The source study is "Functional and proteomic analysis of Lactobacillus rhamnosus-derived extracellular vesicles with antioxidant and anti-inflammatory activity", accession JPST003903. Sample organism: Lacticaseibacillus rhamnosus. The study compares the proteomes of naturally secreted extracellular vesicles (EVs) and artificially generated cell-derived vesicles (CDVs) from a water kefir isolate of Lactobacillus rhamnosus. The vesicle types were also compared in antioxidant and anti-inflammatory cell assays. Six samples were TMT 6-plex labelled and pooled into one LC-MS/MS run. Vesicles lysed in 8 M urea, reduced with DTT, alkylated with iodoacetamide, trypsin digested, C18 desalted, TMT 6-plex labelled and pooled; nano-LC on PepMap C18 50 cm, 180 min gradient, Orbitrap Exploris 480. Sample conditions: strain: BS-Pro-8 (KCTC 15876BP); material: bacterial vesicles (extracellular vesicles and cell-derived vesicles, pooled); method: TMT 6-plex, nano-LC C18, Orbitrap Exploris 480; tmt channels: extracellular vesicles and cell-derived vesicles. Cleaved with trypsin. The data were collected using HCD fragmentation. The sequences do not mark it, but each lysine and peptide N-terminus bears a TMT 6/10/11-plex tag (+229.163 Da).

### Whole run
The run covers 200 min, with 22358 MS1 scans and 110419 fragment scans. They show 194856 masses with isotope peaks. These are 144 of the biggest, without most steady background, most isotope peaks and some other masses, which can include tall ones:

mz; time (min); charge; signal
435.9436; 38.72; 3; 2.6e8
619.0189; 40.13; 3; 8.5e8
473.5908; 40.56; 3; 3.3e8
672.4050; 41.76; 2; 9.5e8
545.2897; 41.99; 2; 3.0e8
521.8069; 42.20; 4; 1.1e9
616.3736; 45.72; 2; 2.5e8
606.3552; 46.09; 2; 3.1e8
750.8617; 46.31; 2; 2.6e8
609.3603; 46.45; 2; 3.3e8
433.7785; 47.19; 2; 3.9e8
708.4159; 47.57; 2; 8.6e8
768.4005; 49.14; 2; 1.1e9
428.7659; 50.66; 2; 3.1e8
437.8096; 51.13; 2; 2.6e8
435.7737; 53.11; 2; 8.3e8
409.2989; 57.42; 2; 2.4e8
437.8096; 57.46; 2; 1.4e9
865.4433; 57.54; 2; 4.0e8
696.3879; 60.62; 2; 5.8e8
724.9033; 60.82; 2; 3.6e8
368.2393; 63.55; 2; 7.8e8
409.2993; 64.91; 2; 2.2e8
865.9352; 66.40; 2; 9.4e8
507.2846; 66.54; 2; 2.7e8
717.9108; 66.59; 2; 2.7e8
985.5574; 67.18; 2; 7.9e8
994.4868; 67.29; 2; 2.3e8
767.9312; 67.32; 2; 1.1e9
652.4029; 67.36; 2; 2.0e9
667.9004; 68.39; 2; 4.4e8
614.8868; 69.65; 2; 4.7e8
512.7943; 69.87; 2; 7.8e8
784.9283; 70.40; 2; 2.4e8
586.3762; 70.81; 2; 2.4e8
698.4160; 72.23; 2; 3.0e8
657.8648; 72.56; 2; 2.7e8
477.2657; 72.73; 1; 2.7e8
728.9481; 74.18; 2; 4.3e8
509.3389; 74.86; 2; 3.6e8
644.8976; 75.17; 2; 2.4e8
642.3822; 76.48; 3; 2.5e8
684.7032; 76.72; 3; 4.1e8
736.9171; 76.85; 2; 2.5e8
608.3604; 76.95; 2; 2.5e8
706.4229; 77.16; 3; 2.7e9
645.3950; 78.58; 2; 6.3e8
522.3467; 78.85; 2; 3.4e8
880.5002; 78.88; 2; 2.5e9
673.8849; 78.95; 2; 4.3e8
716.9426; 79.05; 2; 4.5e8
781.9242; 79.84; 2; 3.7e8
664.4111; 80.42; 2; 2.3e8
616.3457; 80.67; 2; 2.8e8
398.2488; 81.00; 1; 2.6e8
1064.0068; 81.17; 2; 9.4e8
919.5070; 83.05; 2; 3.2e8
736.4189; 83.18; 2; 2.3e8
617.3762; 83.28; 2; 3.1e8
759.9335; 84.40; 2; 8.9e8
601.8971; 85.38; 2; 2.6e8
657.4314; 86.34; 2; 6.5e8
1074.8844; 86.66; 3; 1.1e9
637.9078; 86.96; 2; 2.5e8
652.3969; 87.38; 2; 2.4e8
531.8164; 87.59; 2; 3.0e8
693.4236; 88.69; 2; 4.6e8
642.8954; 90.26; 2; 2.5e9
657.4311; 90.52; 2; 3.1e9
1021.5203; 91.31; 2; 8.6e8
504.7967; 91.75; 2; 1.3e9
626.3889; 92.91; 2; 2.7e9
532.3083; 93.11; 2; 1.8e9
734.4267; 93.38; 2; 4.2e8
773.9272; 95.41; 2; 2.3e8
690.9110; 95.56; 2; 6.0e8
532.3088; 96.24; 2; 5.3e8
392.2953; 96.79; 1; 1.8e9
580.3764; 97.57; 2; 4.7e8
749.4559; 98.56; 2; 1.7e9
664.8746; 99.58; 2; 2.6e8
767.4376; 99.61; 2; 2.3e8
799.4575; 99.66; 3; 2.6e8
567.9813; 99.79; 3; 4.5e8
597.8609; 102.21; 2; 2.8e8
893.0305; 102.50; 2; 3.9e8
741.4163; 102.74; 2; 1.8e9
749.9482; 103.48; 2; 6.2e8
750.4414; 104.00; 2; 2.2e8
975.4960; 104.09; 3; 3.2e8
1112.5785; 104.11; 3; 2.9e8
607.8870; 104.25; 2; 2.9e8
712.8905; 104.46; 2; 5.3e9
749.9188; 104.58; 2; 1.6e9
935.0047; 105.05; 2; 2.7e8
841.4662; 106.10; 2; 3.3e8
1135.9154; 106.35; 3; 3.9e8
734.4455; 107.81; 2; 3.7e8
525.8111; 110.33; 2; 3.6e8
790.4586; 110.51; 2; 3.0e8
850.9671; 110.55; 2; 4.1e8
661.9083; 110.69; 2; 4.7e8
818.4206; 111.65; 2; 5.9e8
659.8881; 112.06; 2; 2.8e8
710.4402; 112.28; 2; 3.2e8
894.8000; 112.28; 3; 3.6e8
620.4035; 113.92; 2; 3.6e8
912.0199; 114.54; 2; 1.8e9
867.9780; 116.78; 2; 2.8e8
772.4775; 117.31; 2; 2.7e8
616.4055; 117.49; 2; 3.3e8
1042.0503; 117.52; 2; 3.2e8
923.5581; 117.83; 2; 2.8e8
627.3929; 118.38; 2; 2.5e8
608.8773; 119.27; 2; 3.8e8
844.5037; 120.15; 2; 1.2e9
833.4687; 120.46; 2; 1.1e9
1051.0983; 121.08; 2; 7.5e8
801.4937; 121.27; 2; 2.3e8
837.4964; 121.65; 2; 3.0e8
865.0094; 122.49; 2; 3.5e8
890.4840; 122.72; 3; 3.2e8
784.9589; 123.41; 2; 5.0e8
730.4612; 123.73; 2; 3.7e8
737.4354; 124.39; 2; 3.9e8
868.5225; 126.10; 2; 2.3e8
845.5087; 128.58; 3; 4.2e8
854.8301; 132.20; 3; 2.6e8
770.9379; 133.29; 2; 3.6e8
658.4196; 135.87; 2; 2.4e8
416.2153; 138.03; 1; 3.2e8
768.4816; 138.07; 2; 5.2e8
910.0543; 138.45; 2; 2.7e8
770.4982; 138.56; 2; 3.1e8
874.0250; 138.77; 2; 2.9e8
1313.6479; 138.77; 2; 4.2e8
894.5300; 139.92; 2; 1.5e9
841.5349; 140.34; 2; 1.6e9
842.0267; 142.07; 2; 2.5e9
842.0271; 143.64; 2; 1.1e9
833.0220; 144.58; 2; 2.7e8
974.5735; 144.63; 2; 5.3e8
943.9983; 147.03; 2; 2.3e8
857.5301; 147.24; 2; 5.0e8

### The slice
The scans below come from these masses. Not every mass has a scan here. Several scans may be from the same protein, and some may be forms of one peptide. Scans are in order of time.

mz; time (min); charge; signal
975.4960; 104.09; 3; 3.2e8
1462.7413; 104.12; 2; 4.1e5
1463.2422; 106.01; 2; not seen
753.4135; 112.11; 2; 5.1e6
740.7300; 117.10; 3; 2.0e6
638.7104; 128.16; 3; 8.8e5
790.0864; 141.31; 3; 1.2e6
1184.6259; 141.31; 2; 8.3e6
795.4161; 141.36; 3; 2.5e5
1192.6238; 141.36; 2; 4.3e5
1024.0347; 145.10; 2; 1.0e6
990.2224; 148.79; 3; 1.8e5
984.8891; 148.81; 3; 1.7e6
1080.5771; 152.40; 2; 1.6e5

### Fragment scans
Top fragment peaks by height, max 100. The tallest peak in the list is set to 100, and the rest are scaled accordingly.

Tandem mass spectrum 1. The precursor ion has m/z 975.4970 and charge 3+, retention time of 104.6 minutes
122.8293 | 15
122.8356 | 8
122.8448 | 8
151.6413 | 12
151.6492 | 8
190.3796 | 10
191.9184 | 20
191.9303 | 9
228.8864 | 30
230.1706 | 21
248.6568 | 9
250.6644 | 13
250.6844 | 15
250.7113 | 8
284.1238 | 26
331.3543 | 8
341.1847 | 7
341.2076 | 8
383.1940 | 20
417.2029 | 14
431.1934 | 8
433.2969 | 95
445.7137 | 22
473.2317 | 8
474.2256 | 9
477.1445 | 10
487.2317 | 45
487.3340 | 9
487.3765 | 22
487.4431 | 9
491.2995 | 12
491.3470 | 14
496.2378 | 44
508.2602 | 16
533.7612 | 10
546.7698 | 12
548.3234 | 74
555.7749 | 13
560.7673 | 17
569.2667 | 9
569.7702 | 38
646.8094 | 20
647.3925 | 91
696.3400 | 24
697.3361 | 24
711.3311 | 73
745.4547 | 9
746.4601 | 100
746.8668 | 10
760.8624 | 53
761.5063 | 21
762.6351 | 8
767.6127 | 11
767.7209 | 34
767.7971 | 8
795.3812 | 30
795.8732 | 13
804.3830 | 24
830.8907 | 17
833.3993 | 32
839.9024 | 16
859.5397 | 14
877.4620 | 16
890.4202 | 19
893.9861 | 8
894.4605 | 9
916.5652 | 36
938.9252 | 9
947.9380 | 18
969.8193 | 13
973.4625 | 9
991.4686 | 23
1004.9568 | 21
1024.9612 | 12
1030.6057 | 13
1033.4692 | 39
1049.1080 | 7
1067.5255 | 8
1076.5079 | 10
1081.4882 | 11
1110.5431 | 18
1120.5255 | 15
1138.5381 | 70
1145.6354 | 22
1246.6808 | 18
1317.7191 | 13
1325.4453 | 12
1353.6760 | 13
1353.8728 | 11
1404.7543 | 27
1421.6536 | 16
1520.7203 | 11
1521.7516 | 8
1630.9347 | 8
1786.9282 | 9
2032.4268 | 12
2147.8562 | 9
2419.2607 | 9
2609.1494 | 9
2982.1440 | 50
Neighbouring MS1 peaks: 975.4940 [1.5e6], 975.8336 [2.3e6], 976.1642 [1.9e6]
Putative IDs: {"YDSTHGTFPGEVSATDNGIVVDGK": "confident, 99%"}
Protein: Glyceraldehyde-3-phosphate dehydrogenase (gap, A0A0E3CRJ7)
Labelled peaks:
433.30	y(2)+
548.32	y(3)+
647.39	y(4)+
746.46	y(5)+
859.54	y(6)+
916.57	y(7)+
1030.61	y(8)+
1145.64	y(9)+
1246.68	y(10)+
1317.72	y(11)+
1404.75	y(12)+
1786.93	y(16)+
508.26	b(2)+
696.34	b(4)+
833.40	b(5)+
417.20	b(5)++
890.42	b(6)+
445.71	b(6)++
991.47	b(7)+
496.24	b(7)++
1138.54	b(8)+
569.77	b(8)++
646.81	b(10)++
1421.65	b(11)+
711.33	b(11)++
1520.72	b(12)+
760.86	b(12)++
804.38	b(13)++
839.90	b(14)++
947.94	b(16)++
1004.96	b(17)++
1033.47	b(18)++
973.46	b(7)-H2O+
487.23	b(7)-H2O++
1120.53	b(8)-H2O+
560.77	b(8)-H2O++
795.38	b(13)-H2O++
830.89	b(14)-H2O++
938.93	b(16)-H2O++
1024.96	b(18)-NH3++
1081.49	b(19)-NH3++
1110.54	a(8)+
969.82	precursor-NH3+++
284.12	PGE internal
383.19	PGEV internal
431.19	FPGE internal
230.17	intact tag

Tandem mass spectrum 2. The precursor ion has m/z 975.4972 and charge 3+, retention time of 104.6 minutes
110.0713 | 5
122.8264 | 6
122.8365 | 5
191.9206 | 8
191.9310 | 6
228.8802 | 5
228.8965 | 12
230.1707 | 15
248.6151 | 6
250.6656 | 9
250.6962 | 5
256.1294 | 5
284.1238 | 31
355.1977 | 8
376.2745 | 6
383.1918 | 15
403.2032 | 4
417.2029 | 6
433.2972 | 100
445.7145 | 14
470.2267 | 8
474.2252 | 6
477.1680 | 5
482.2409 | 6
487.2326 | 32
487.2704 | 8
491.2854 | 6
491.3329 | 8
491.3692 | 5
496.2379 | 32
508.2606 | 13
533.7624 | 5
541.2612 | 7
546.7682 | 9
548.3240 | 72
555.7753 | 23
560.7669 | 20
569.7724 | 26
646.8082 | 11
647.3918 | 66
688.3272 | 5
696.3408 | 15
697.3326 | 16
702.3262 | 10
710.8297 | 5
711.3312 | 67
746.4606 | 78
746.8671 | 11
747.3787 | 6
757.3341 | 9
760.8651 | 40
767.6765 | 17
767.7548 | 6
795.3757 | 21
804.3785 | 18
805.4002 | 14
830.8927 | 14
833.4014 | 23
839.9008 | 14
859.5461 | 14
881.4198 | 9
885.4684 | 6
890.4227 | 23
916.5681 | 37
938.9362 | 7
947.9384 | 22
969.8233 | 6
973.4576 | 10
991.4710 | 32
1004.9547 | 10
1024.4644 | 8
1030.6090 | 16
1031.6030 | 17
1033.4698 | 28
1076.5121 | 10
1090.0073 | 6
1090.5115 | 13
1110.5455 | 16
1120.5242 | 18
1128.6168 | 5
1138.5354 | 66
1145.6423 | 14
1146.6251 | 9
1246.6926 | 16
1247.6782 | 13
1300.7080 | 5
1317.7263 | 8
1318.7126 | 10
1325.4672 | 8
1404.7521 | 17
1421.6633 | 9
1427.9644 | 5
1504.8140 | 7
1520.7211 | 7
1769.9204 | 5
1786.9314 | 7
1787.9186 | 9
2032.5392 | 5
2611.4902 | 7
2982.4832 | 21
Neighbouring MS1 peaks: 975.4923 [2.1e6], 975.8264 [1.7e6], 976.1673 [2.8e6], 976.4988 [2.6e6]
The same precursor as scan 1 and at about the same time. The peaks in common include scan 1's y(6)+, y(7)+, y(8)+, y(9)+, y(10)+, y(11)+, y(12)+ and y(16)+.
Putative IDs: {"YDSTHGTFPGEVSATDNGIVVDGK": "confident, 99%"}
Protein: Glyceraldehyde-3-phosphate dehydrogenase (gap, A0A0E3CRJ7)
Labelled peaks:
376.27	y(1)+
433.30	y(2)+
548.32	y(3)+
647.39	y(4)+
746.46	y(5)+
859.55	y(6)+
916.57	y(7)+
1030.61	y(8)+
1145.64	y(9)+
1246.69	y(10)+
1317.73	y(11)+
1404.75	y(12)+
1786.93	y(16)+
508.26	b(2)+
696.34	b(4)+
833.40	b(5)+
417.20	b(5)++
890.42	b(6)+
445.71	b(6)++
991.47	b(7)+
496.24	b(7)++
1138.54	b(8)+
569.77	b(8)++
646.81	b(10)++
1421.66	b(11)+
711.33	b(11)++
1520.72	b(12)+
760.87	b(12)++
804.38	b(13)++
839.90	b(14)++
947.94	b(16)++
1004.95	b(17)++
1033.47	b(18)++
1090.01	b(19)++
1128.62	y(9)-NH3+
1769.92	y(16)-NH3+
885.47	y(16)-NH3++
973.46	b(7)-H2O+
487.23	b(7)-H2O++
1120.52	b(8)-H2O+
560.77	b(8)-H2O++
702.33	b(11)-H2O++
795.38	b(13)-H2O++
830.89	b(14)-H2O++
881.42	b(15)-H2O++
938.94	b(16)-H2O++
1024.46	b(18)-H2O++
805.40	a(5)+
1110.55	a(8)+
969.82	precursor-NH3+++
284.12	PGE internal
383.19	PGEV internal
470.23	PGEVS internal
541.26	PGEVSA internal
110.07	imm. H
230.17	intact tag
1090.51	b(19)++ 13C

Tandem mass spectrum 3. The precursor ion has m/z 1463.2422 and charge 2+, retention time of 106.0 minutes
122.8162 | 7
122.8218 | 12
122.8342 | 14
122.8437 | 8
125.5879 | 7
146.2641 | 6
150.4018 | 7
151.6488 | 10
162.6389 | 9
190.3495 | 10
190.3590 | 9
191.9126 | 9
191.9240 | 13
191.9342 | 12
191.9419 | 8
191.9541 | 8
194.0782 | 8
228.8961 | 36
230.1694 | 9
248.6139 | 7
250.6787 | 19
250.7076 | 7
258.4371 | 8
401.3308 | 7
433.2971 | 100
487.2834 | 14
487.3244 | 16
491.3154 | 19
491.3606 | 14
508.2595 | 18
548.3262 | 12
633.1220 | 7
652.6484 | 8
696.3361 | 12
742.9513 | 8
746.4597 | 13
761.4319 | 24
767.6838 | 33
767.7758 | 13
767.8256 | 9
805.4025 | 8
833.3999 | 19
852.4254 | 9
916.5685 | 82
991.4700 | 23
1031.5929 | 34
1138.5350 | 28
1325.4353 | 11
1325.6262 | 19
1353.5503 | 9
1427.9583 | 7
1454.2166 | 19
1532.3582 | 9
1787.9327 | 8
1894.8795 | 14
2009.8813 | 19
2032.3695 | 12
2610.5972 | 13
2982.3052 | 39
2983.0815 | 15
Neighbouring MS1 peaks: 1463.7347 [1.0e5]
Relative to scan 2, this peptide measures about 1.00 Da heavier. Shared peaks include that scan's b(4)+, b(5)+, b(7)+, b(8)+, y(2)+, y(3)+, y(5)+ and y(7)+. Moved by the same mass: that scan's y(8)+ to 1031.59, y(16)+ to 1787.93.
Putative IDs: {"YDSTHGTFPGEVSATDN[+0.9840]GIVVDGK": "probable, 90%"}
Protein: Glyceraldehyde-3-phosphate dehydrogenase (gap, A0A0E3CRJ7)
Labelled peaks:
433.30	y(2)+
548.33	y(3)+
746.46	y(5)+
916.57	y(7)+
1031.59	y(8)+
1787.93	y(16)+
508.26	b(2)+
696.34	b(4)+
833.40	b(5)+
991.47	b(7)+
1138.54	b(8)+
1894.88	b(16)+
2009.88	b(17)+
805.40	a(5)+
1454.22	precursor-H2O++
230.17	intact tag

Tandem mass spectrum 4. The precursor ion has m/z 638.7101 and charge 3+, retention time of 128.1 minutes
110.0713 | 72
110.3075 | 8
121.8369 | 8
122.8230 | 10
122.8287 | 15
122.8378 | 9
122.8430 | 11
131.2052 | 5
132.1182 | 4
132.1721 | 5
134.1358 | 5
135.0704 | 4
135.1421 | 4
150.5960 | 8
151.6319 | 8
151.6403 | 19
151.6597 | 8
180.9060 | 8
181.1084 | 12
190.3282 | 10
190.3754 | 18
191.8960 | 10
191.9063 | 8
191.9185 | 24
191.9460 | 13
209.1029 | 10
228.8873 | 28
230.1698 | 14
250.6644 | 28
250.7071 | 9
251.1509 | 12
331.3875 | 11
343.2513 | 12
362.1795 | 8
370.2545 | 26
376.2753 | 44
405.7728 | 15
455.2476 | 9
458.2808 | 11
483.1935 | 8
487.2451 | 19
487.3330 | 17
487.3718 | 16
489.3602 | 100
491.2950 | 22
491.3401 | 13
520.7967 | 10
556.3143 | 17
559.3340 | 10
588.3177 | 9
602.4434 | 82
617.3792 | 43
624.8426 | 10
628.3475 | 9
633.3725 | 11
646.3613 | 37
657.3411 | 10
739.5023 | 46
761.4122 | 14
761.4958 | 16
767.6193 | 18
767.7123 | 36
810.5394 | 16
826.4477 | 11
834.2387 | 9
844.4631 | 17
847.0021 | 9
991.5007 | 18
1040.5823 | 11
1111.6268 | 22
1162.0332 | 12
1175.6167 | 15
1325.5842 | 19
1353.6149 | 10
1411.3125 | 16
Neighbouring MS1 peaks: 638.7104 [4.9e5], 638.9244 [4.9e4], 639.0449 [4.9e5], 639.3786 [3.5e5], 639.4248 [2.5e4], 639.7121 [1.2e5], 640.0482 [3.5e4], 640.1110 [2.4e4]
Putative IDs: {"DLTSPTM[+15.9949]LAHLLK": "confident, 99%"}
Protein: Glyceraldehyde-3-phosphate dehydrogenase (gap, A0A0E3CRJ7)
Labelled peaks:
376.28	y(1)+
489.36	y(2)+
602.44	y(3)+
739.50	y(4)+
370.25	y(4)++
810.54	y(5)+
405.77	y(5)++
458.28	b(2)+
559.33	b(3)+
646.36	b(4)+
844.46	b(6)+
991.50	b(7)+
1175.62	b(9)+
628.35	b(4)-H2O+
826.45	b(6)-H2O+
1040.58	b(8)-CH4SO+
617.38	precursor-CH4SO+++
181.11	AH-CO internal
209.10	AH internal
251.15	HL internal
110.07	imm. H
230.17	intact tag

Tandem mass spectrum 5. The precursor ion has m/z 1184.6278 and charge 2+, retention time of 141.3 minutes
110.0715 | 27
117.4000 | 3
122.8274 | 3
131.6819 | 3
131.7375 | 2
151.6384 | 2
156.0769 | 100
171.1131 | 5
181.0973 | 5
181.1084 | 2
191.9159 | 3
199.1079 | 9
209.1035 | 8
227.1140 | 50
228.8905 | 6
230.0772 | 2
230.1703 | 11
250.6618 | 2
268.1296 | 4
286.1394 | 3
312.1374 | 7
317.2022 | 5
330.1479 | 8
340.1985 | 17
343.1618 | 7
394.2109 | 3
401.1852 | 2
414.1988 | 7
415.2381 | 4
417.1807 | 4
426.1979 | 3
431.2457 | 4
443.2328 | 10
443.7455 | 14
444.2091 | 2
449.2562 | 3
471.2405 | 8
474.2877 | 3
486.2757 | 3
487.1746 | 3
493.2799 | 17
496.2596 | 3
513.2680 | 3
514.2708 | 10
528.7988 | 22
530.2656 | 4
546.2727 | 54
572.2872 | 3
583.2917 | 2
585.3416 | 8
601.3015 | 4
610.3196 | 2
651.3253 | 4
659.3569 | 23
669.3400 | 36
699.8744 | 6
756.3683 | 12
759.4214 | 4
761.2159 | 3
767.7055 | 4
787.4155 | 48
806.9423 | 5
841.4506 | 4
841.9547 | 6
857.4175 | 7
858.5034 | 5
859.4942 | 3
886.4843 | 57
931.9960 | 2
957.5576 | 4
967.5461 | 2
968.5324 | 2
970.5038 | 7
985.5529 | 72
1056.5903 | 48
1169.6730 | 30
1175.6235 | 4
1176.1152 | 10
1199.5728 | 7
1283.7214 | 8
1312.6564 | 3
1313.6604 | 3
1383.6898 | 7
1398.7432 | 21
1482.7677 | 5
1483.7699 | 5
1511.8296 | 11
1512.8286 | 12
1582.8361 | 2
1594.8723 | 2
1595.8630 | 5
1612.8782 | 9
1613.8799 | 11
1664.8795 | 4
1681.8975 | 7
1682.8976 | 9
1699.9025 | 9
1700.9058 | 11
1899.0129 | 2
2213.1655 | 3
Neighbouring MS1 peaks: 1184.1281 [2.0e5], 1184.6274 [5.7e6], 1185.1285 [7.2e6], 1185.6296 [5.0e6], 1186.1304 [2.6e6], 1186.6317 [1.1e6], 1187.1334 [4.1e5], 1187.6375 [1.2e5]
Putative IDs: {"SNDIQVVAINDLTSPTMLAH": "confident, 99%"}
Protein: Glyceraldehyde-3-phosphate dehydrogenase (gap, A0A0E3CRJ7)
Labelled peaks:
156.08	y(1)+
227.11	y(2)+
340.20	y(3)+
471.24	y(4)+
572.29	y(5)+
669.34	y(6)+
756.37	y(7)+
857.42	y(8)+
970.50	y(9)+
1199.57	y(11)+
1312.66	y(12)+
1383.69	y(13)+
1482.77	y(14)+
317.20	b(1)+
431.25	b(2)+
546.27	b(3)+
659.36	b(4)+
787.42	b(5)+
886.48	b(6)+
985.55	b(7)+
1056.59	b(8)+
1169.67	b(9)+
1283.72	b(10)+
1398.74	b(11)+
1511.83	b(12)+
1612.88	b(13)+
1699.90	b(14)+
2213.17	b(19)+
209.10	y(2)-H2O+
651.33	y(6)-H2O+
967.55	b(7)-H2O+
968.53	b(7)-NH3+
1594.87	b(13)-H2O+
1595.86	b(13)-NH3+
1681.90	b(14)-H2O+
759.42	a(5)+
957.56	a(7)+
1175.62	precursor-H2O++
1176.12	precursor-NH3++
171.11	VA internal
181.10	PT-H2O internal
199.11	PT internal
230.08	ND internal
268.13	TSP-H2O internal
286.14	TSP internal
312.14	PTM-H2O internal
330.15	PTM internal
343.16	NDI internal
414.20	AIND internal
417.18	SPTM internal
443.23	PTML internal
444.21	NDLT internal
514.27	PTMLA internal
110.07	imm. H
230.17	intact tag
1313.66	y(12)+ 13C
1483.77	y(14)+ 13C
1512.83	b(12)+ 13C
1613.88	b(13)+ 13C
1682.90	b(14)-H2O+ 13C
1700.91	b(14)+ 13C

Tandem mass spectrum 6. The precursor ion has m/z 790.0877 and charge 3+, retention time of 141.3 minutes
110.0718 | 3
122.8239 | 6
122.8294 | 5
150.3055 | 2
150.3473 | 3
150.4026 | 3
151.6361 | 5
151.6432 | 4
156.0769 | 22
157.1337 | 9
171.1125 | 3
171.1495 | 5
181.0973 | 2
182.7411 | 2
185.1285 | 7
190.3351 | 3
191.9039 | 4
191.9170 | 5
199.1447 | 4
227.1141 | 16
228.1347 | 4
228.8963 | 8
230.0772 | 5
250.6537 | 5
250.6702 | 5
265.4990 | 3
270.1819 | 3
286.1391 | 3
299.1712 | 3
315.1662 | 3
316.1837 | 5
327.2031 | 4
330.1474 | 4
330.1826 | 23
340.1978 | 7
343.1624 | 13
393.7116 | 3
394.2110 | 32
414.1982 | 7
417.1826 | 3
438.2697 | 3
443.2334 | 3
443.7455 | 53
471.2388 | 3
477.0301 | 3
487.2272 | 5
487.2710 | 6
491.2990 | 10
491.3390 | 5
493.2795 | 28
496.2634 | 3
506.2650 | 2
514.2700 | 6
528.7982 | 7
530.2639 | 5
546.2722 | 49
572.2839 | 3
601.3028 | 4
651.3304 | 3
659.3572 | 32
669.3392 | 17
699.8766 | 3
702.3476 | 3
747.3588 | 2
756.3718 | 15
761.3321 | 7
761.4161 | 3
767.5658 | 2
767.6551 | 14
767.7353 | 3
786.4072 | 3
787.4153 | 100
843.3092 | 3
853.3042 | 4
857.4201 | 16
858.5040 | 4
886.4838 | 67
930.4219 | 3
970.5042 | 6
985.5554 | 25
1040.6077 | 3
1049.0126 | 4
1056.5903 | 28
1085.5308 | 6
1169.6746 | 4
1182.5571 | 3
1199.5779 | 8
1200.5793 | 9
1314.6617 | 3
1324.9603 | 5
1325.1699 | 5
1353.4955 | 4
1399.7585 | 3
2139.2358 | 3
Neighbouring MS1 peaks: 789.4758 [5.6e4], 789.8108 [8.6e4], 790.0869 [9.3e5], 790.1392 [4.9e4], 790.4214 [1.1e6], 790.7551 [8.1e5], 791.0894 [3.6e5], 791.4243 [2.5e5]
Same neutral mass as scan 5, in a different charge state and at about the same time. Recurring here: that scan's y(3)+, y(4)+, y(5)+, y(6)+, y(7)+, y(8)+, y(9)+ and y(11)+.
Putative IDs: {"SNDIQVVAINDLTSPTMLAH": "confident, 99%"}
Protein: Glyceraldehyde-3-phosphate dehydrogenase (gap, A0A0E3CRJ7)
Labelled peaks:
156.08	y(1)+
227.11	y(2)+
340.20	y(3)+
471.24	y(4)+
572.28	y(5)+
669.34	y(6)+
756.37	y(7)+
857.42	y(8)+
970.50	y(9)+
1085.53	y(10)+
1199.58	y(11)+
546.27	b(3)+
659.36	b(4)+
787.42	b(5)+
886.48	b(6)+
985.56	b(7)+
1056.59	b(8)+
1169.67	b(9)+
651.33	y(6)-H2O+
1182.56	y(11)-NH3+
157.13	AI-CO internal
171.11	VA internal
171.15	VV-CO internal
185.13	AI internal
199.14	VV internal
228.13	QV internal
230.08	ND internal
270.18	VVA internal
286.14	TSP internal
299.17	AIN internal
327.20	QVV internal
330.15	PTM internal
343.16	NDI internal
414.20	AIND internal
417.18	SPTM internal
443.23	PTML internal
514.27	PTMLA internal
110.07	imm. H
1200.58	y(11)+ 13C

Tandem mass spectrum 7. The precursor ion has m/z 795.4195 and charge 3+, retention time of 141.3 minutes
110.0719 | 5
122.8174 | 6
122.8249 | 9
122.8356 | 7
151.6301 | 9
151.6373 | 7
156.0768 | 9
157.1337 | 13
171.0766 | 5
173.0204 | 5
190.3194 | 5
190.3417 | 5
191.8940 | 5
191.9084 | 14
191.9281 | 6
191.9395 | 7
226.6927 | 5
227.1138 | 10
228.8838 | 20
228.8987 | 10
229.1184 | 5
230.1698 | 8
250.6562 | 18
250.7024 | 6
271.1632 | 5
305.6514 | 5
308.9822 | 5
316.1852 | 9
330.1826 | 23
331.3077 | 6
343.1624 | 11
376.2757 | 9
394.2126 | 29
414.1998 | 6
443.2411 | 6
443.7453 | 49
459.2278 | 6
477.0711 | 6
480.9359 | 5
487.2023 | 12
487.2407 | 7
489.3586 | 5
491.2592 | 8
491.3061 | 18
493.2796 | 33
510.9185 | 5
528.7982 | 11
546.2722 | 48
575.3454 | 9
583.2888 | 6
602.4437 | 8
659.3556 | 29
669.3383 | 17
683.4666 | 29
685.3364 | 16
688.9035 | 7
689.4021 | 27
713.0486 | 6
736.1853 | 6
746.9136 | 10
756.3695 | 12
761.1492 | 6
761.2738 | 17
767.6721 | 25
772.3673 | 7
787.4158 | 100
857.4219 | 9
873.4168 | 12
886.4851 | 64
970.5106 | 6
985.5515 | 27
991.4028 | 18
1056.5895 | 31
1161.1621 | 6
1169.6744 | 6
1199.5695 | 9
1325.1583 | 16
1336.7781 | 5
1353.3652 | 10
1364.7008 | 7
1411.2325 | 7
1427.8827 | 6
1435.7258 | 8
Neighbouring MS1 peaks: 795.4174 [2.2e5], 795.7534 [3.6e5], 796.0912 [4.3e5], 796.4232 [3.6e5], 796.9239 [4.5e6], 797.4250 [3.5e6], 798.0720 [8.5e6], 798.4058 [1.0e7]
Against scan 6, this peptide measures about 16.00 Da heavier. Shared peaks include scan 6's b(4)+, b(5)+, b(6)+, b(7)+, b(8)+, b(9)+, y(1)+ and y(2)+. Moved by the same mass: scan 6's y(6)+ to 685.34, y(7)+ to 772.37, y(8)+ to 873.42.
Putative IDs: {"SNDIQVVAINDLTSPTM[+15.9949]LAH": "confident, 99%"}
Protein: Glyceraldehyde-3-phosphate dehydrogenase (gap, A0A0E3CRJ7)
Labelled peaks:
156.08	y(1)+
227.11	y(2)+
685.34	y(6)+
772.37	y(7)+
873.42	y(8)+
546.27	b(3)+
659.36	b(4)+
787.42	b(5)+
886.49	b(6)+
985.55	b(7)+
1056.59	b(8)+
1169.67	b(9)+
343.16	NDI internal
414.20	AIND internal
459.23	PTM[+15.9949]L internal
110.07	imm. H
230.17	intact tag

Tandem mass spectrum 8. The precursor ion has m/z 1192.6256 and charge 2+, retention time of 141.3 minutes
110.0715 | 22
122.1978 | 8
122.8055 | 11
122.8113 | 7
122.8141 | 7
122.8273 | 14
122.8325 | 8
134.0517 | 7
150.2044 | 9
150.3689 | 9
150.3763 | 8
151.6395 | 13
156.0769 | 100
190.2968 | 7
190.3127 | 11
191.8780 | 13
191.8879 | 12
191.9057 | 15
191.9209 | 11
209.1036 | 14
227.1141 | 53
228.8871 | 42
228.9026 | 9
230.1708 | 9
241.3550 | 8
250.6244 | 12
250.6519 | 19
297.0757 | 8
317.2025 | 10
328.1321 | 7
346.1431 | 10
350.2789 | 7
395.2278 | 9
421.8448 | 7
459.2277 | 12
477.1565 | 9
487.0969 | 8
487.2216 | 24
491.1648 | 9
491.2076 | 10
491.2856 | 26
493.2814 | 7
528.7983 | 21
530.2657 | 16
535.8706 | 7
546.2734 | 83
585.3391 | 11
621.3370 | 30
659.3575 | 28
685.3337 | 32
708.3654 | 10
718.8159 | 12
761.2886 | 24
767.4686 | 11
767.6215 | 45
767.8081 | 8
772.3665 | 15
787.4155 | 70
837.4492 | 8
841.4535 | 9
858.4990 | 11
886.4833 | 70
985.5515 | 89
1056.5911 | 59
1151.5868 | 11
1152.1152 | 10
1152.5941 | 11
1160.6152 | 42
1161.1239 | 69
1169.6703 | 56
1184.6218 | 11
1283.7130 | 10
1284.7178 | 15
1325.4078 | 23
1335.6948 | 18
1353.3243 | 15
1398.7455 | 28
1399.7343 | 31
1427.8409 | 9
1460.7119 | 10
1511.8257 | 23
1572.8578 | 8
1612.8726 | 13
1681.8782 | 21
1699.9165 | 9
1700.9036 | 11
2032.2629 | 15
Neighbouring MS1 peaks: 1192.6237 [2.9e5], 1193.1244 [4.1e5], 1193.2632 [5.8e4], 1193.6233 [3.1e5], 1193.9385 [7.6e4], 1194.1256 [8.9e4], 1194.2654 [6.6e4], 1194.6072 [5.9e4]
Same neutral mass as scan 7, in a different charge state and at about the same time. The peaks in common include that scan's b(6)+, b(7)+, b(8)+, b(9)+, y(1)+, y(2)+, y(6)+ and y(7)+.
Putative IDs: {"SNDIQVVAINDLTSPTM[+15.9949]LAH": "confident, 98%"}
Protein: Glyceraldehyde-3-phosphate dehydrogenase (gap, A0A0E3CRJ7)
Labelled peaks:
156.08	y(1)+
227.11	y(2)+
685.33	y(6)+
772.37	y(7)+
317.20	b(1)+
546.27	b(3)+
659.36	b(4)+
787.42	b(5)+
886.48	b(6)+
985.55	b(7)+
1056.59	b(8)+
1169.67	b(9)+
1283.71	b(10)+
1398.75	b(11)+
1511.83	b(12)+
1612.87	b(13)+
1699.92	b(14)+
209.10	y(2)-H2O+
621.34	y(6)-CH4SO+
708.37	y(7)-CH4SO+
1335.69	y(13)-CH4SO+
1160.62	precursor-CH4SO++
328.13	PTM[+15.9949]-H2O internal
346.14	PTM[+15.9949] internal
459.23	PTM[+15.9949]L internal
530.27	PTM[+15.9949]LA internal
110.07	imm. H
230.17	intact tag
1161.12	precursor-CH4SO++ 13C
1284.72	b(10)+ 13C

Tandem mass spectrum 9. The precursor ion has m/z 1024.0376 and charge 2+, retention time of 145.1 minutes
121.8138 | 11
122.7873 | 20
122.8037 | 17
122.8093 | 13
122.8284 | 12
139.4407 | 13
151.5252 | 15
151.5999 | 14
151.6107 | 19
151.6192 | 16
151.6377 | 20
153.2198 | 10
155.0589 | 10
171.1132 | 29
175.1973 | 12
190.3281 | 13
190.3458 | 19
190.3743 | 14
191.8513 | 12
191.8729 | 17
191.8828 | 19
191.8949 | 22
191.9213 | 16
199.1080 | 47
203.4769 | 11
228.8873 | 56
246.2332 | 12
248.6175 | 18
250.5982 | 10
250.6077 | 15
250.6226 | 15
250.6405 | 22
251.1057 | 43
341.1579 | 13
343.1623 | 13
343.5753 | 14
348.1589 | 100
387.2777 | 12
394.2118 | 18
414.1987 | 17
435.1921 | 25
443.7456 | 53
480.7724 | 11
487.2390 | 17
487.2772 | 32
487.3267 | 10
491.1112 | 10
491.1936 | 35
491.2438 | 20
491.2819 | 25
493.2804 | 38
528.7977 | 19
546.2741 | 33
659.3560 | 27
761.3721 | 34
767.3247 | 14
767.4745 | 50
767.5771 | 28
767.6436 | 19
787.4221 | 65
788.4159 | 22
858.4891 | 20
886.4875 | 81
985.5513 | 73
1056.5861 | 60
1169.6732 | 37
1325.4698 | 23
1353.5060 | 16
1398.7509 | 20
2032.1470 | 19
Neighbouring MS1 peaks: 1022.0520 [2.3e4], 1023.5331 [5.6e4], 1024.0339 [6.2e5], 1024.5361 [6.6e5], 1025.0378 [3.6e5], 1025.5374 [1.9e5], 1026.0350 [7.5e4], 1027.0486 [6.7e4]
Compared with scan 5, the neutral mass is about 321.18 Da lighter. Shared peaks include that scan's b(3)+, b(4)+, b(5)+, b(6)+, b(7)+, b(8)+, b(9)+ and b(11)+. Shifted by that mass: that scan's y(5)+ to 251.11 (y(2)+ here), y(6)+ to 348.16 (y(3)+ here), y(7)+ to 435.19 (y(4)+ here).
Putative IDs: {"SNDIQVVAINDLTSPTM": "confident, 99%"}
Protein: Glyceraldehyde-3-phosphate dehydrogenase (gap, A0A0E3CRJ7)
Labelled peaks:
251.11	y(2)+
348.16	y(3)+
435.19	y(4)+
546.27	b(3)+
659.36	b(4)+
787.42	b(5)+
886.49	b(6)+
985.55	b(7)+
1056.59	b(8)+
1169.67	b(9)+
1398.75	b(11)+
858.49	a(6)+
343.16	NDI internal
414.20	AIND internal

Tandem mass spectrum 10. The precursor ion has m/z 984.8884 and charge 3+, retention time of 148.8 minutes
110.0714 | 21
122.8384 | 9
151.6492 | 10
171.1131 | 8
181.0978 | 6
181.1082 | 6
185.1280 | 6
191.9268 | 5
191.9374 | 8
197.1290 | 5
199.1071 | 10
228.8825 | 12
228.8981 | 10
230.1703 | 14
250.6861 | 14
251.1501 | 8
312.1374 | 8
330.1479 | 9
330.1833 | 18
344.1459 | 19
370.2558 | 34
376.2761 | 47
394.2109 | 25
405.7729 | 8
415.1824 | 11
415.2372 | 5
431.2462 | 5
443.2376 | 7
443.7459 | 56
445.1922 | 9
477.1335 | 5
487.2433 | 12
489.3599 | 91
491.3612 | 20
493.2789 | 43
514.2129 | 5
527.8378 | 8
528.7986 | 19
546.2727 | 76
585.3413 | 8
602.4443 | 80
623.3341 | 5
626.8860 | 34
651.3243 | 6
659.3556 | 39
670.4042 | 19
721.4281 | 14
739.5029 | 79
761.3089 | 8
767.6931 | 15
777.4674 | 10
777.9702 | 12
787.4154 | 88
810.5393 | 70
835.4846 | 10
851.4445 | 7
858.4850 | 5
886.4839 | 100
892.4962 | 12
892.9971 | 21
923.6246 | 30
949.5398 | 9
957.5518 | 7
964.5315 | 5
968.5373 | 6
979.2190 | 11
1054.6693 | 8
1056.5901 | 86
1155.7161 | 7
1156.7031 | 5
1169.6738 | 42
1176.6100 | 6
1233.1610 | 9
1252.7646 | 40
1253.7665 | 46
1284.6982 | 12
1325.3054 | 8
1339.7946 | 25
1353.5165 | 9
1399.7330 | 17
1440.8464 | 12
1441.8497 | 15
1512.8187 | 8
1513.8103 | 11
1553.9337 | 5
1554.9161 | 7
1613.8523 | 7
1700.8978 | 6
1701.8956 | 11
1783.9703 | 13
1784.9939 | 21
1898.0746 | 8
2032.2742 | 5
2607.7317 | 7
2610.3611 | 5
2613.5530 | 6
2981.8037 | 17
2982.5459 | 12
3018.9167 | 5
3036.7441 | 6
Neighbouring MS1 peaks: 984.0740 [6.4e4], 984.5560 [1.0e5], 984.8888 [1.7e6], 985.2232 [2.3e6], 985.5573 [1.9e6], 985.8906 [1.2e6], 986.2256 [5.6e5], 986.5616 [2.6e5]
Against scan 6, the neutral mass is about 584.40 Da heavier. Shared peaks include scan 6's b(3)+, b(4)+, b(5)+, b(6)+, b(8)+ and b(9)+. Shifted by that mass: scan 6's y(11)+ to 1783.97 (y(14)+ here).
Putative IDs: {"SNDIQVVAIN[+0.9840]DLTSPTMLAHLLK": "confident, 98%"}
Protein: Glyceraldehyde-3-phosphate dehydrogenase (gap, A0A0E3CRJ7)
Labelled peaks:
376.28	y(1)+
489.36	y(2)+
602.44	y(3)+
739.50	y(4)+
370.26	y(4)++
810.54	y(5)+
405.77	y(5)++
923.62	y(6)+
1054.67	y(7)+
527.84	y(7)++
1155.72	y(8)+
1252.76	y(9)+
626.89	y(9)++
1339.79	y(10)+
670.40	y(10)++
1440.85	y(11)+
1553.93	y(12)+
777.47	y(12)++
1783.97	y(14)+
892.50	y(14)++
431.25	b(2)+
546.27	b(3)+
659.36	b(4)+
787.42	b(5)+
886.48	b(6)+
1056.59	b(8)+
1169.67	b(9)+
1284.70	b(10)+
1399.73	b(11)+
1512.82	b(12)+
1613.85	b(13)+
1700.90	b(14)+
858.49	a(6)+
979.22	precursor-NH3+++
171.11	VA internal
181.10	PT-H2O internal
185.13	AI internal
199.11	PT internal
251.15	HL internal
312.14	PTM-H2O internal
330.15	PTM internal
344.15	IN[+0.9840]D internal
415.18	AIN[+0.9840]D internal
445.19	N[+0.9840]DLT internal
651.32	PTMLAH internal
110.07	imm. H
230.17	intact tag
777.97	y(12)++ 13C
893.00	y(14)++ 13C
1253.77	y(9)+ 13C
1441.85	y(11)+ 13C
1513.81	b(12)+ 13C
1701.90	b(14)+ 13C

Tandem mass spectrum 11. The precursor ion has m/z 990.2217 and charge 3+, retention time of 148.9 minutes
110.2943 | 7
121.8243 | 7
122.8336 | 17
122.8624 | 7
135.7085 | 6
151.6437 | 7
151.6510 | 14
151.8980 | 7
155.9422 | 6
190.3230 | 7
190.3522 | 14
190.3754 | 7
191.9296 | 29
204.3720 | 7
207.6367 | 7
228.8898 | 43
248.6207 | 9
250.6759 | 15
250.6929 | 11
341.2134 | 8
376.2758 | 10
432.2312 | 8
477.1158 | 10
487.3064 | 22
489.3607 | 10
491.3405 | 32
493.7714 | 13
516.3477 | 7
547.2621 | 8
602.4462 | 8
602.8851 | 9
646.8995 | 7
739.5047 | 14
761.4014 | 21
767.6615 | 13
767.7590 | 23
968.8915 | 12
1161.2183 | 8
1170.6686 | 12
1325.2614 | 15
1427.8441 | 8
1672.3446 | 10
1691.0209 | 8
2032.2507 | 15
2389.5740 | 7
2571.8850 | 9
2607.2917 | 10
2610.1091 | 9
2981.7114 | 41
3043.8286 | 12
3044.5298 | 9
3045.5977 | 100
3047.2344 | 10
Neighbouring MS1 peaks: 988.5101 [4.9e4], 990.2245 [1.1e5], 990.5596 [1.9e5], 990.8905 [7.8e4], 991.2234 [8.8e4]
Compared with scan 10, the neutral mass is about 16.00 Da heavier. The peaks in common include that scan's y(1)+, y(2)+, y(3)+ and y(4)+.
Putative IDs: {"SN[+0.9840]DIQVVAINDLTSPTM[+15.9949]LAHLLK": "probable, 85%"}
Protein: Glyceraldehyde-3-phosphate dehydrogenase (gap, A0A0E3CRJ7)
Labelled peaks:
376.28	y(1)+
489.36	y(2)+
602.45	y(3)+
739.50	y(4)+
432.23	b(2)+
547.26	b(3)+
1170.67	b(9)+
968.89	precursor-CH4SO+++

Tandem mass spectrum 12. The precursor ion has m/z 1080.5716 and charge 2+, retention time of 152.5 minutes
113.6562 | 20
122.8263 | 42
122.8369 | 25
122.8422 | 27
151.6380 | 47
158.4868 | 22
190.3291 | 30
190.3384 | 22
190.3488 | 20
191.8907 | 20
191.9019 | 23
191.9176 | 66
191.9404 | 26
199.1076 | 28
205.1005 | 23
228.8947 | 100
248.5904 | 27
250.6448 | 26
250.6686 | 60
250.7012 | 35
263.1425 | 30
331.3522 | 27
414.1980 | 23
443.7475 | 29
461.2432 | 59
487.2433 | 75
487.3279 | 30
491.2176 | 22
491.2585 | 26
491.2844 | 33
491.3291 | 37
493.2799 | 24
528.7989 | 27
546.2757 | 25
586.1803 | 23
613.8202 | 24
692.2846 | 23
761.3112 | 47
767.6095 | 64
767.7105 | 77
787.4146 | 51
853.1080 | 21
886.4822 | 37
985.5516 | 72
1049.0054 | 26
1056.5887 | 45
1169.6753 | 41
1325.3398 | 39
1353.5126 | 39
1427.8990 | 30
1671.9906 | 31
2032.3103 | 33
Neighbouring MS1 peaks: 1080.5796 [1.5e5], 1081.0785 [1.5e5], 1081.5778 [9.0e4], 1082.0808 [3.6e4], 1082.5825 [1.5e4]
Compared with scan 9, this peptide measures about 113.07 Da heavier. Recurring here: that scan's b(3)+, b(5)+, b(6)+, b(7)+, b(8)+ and b(9)+.
Putative IDs: {"SNDIQVVAINDLTSPTML": "probable, 90%"}
Protein: Glyceraldehyde-3-phosphate dehydrogenase (gap, A0A0E3CRJ7)
Labelled peaks:
263.14	y(2)+
461.24	y(4)+
546.28	b(3)+
787.41	b(5)+
886.48	b(6)+
985.55	b(7)+
1056.59	b(8)+
1169.68	b(9)+

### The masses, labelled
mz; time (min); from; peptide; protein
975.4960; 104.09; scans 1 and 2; YDSTHGTFPGEVSATDNGIVVDGK; gap
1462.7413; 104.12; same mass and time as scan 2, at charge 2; YDSTHGTFPGEVSATDNGIVVDGK; gap
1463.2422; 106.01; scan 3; YDSTHGTFPGEVSATDN[+0.9840]GIVVDGK; gap
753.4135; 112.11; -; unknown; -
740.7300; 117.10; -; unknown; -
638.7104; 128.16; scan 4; DLTSPTM[+15.9949]LAHLLK; gap
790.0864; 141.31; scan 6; SNDIQVVAINDLTSPTMLAH; gap
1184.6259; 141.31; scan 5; SNDIQVVAINDLTSPTMLAH; gap
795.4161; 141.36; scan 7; SNDIQVVAINDLTSPTM[+15.9949]LAH; gap
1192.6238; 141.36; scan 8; SNDIQVVAINDLTSPTM[+15.9949]LAH; gap
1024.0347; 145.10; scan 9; SNDIQVVAINDLTSPTM; gap
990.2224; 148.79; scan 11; SN[+0.9840]DIQVVAINDLTSPTM[+15.9949]LAHLLK; gap
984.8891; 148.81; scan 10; SNDIQVVAIN[+0.9840]DLTSPTMLAHLLK; gap
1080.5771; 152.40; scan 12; SNDIQVVAINDLTSPTML; gap

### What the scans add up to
- Scans 1, 2, 3, 4, 5, 6, 7, 8, 9, 10, 11 and 12: 6 peptides of Glyceraldehyde-3-phosphate dehydrogenase (gap, A0A0E3CRJ7). These scans cover residues 28-74 of its 340 residues.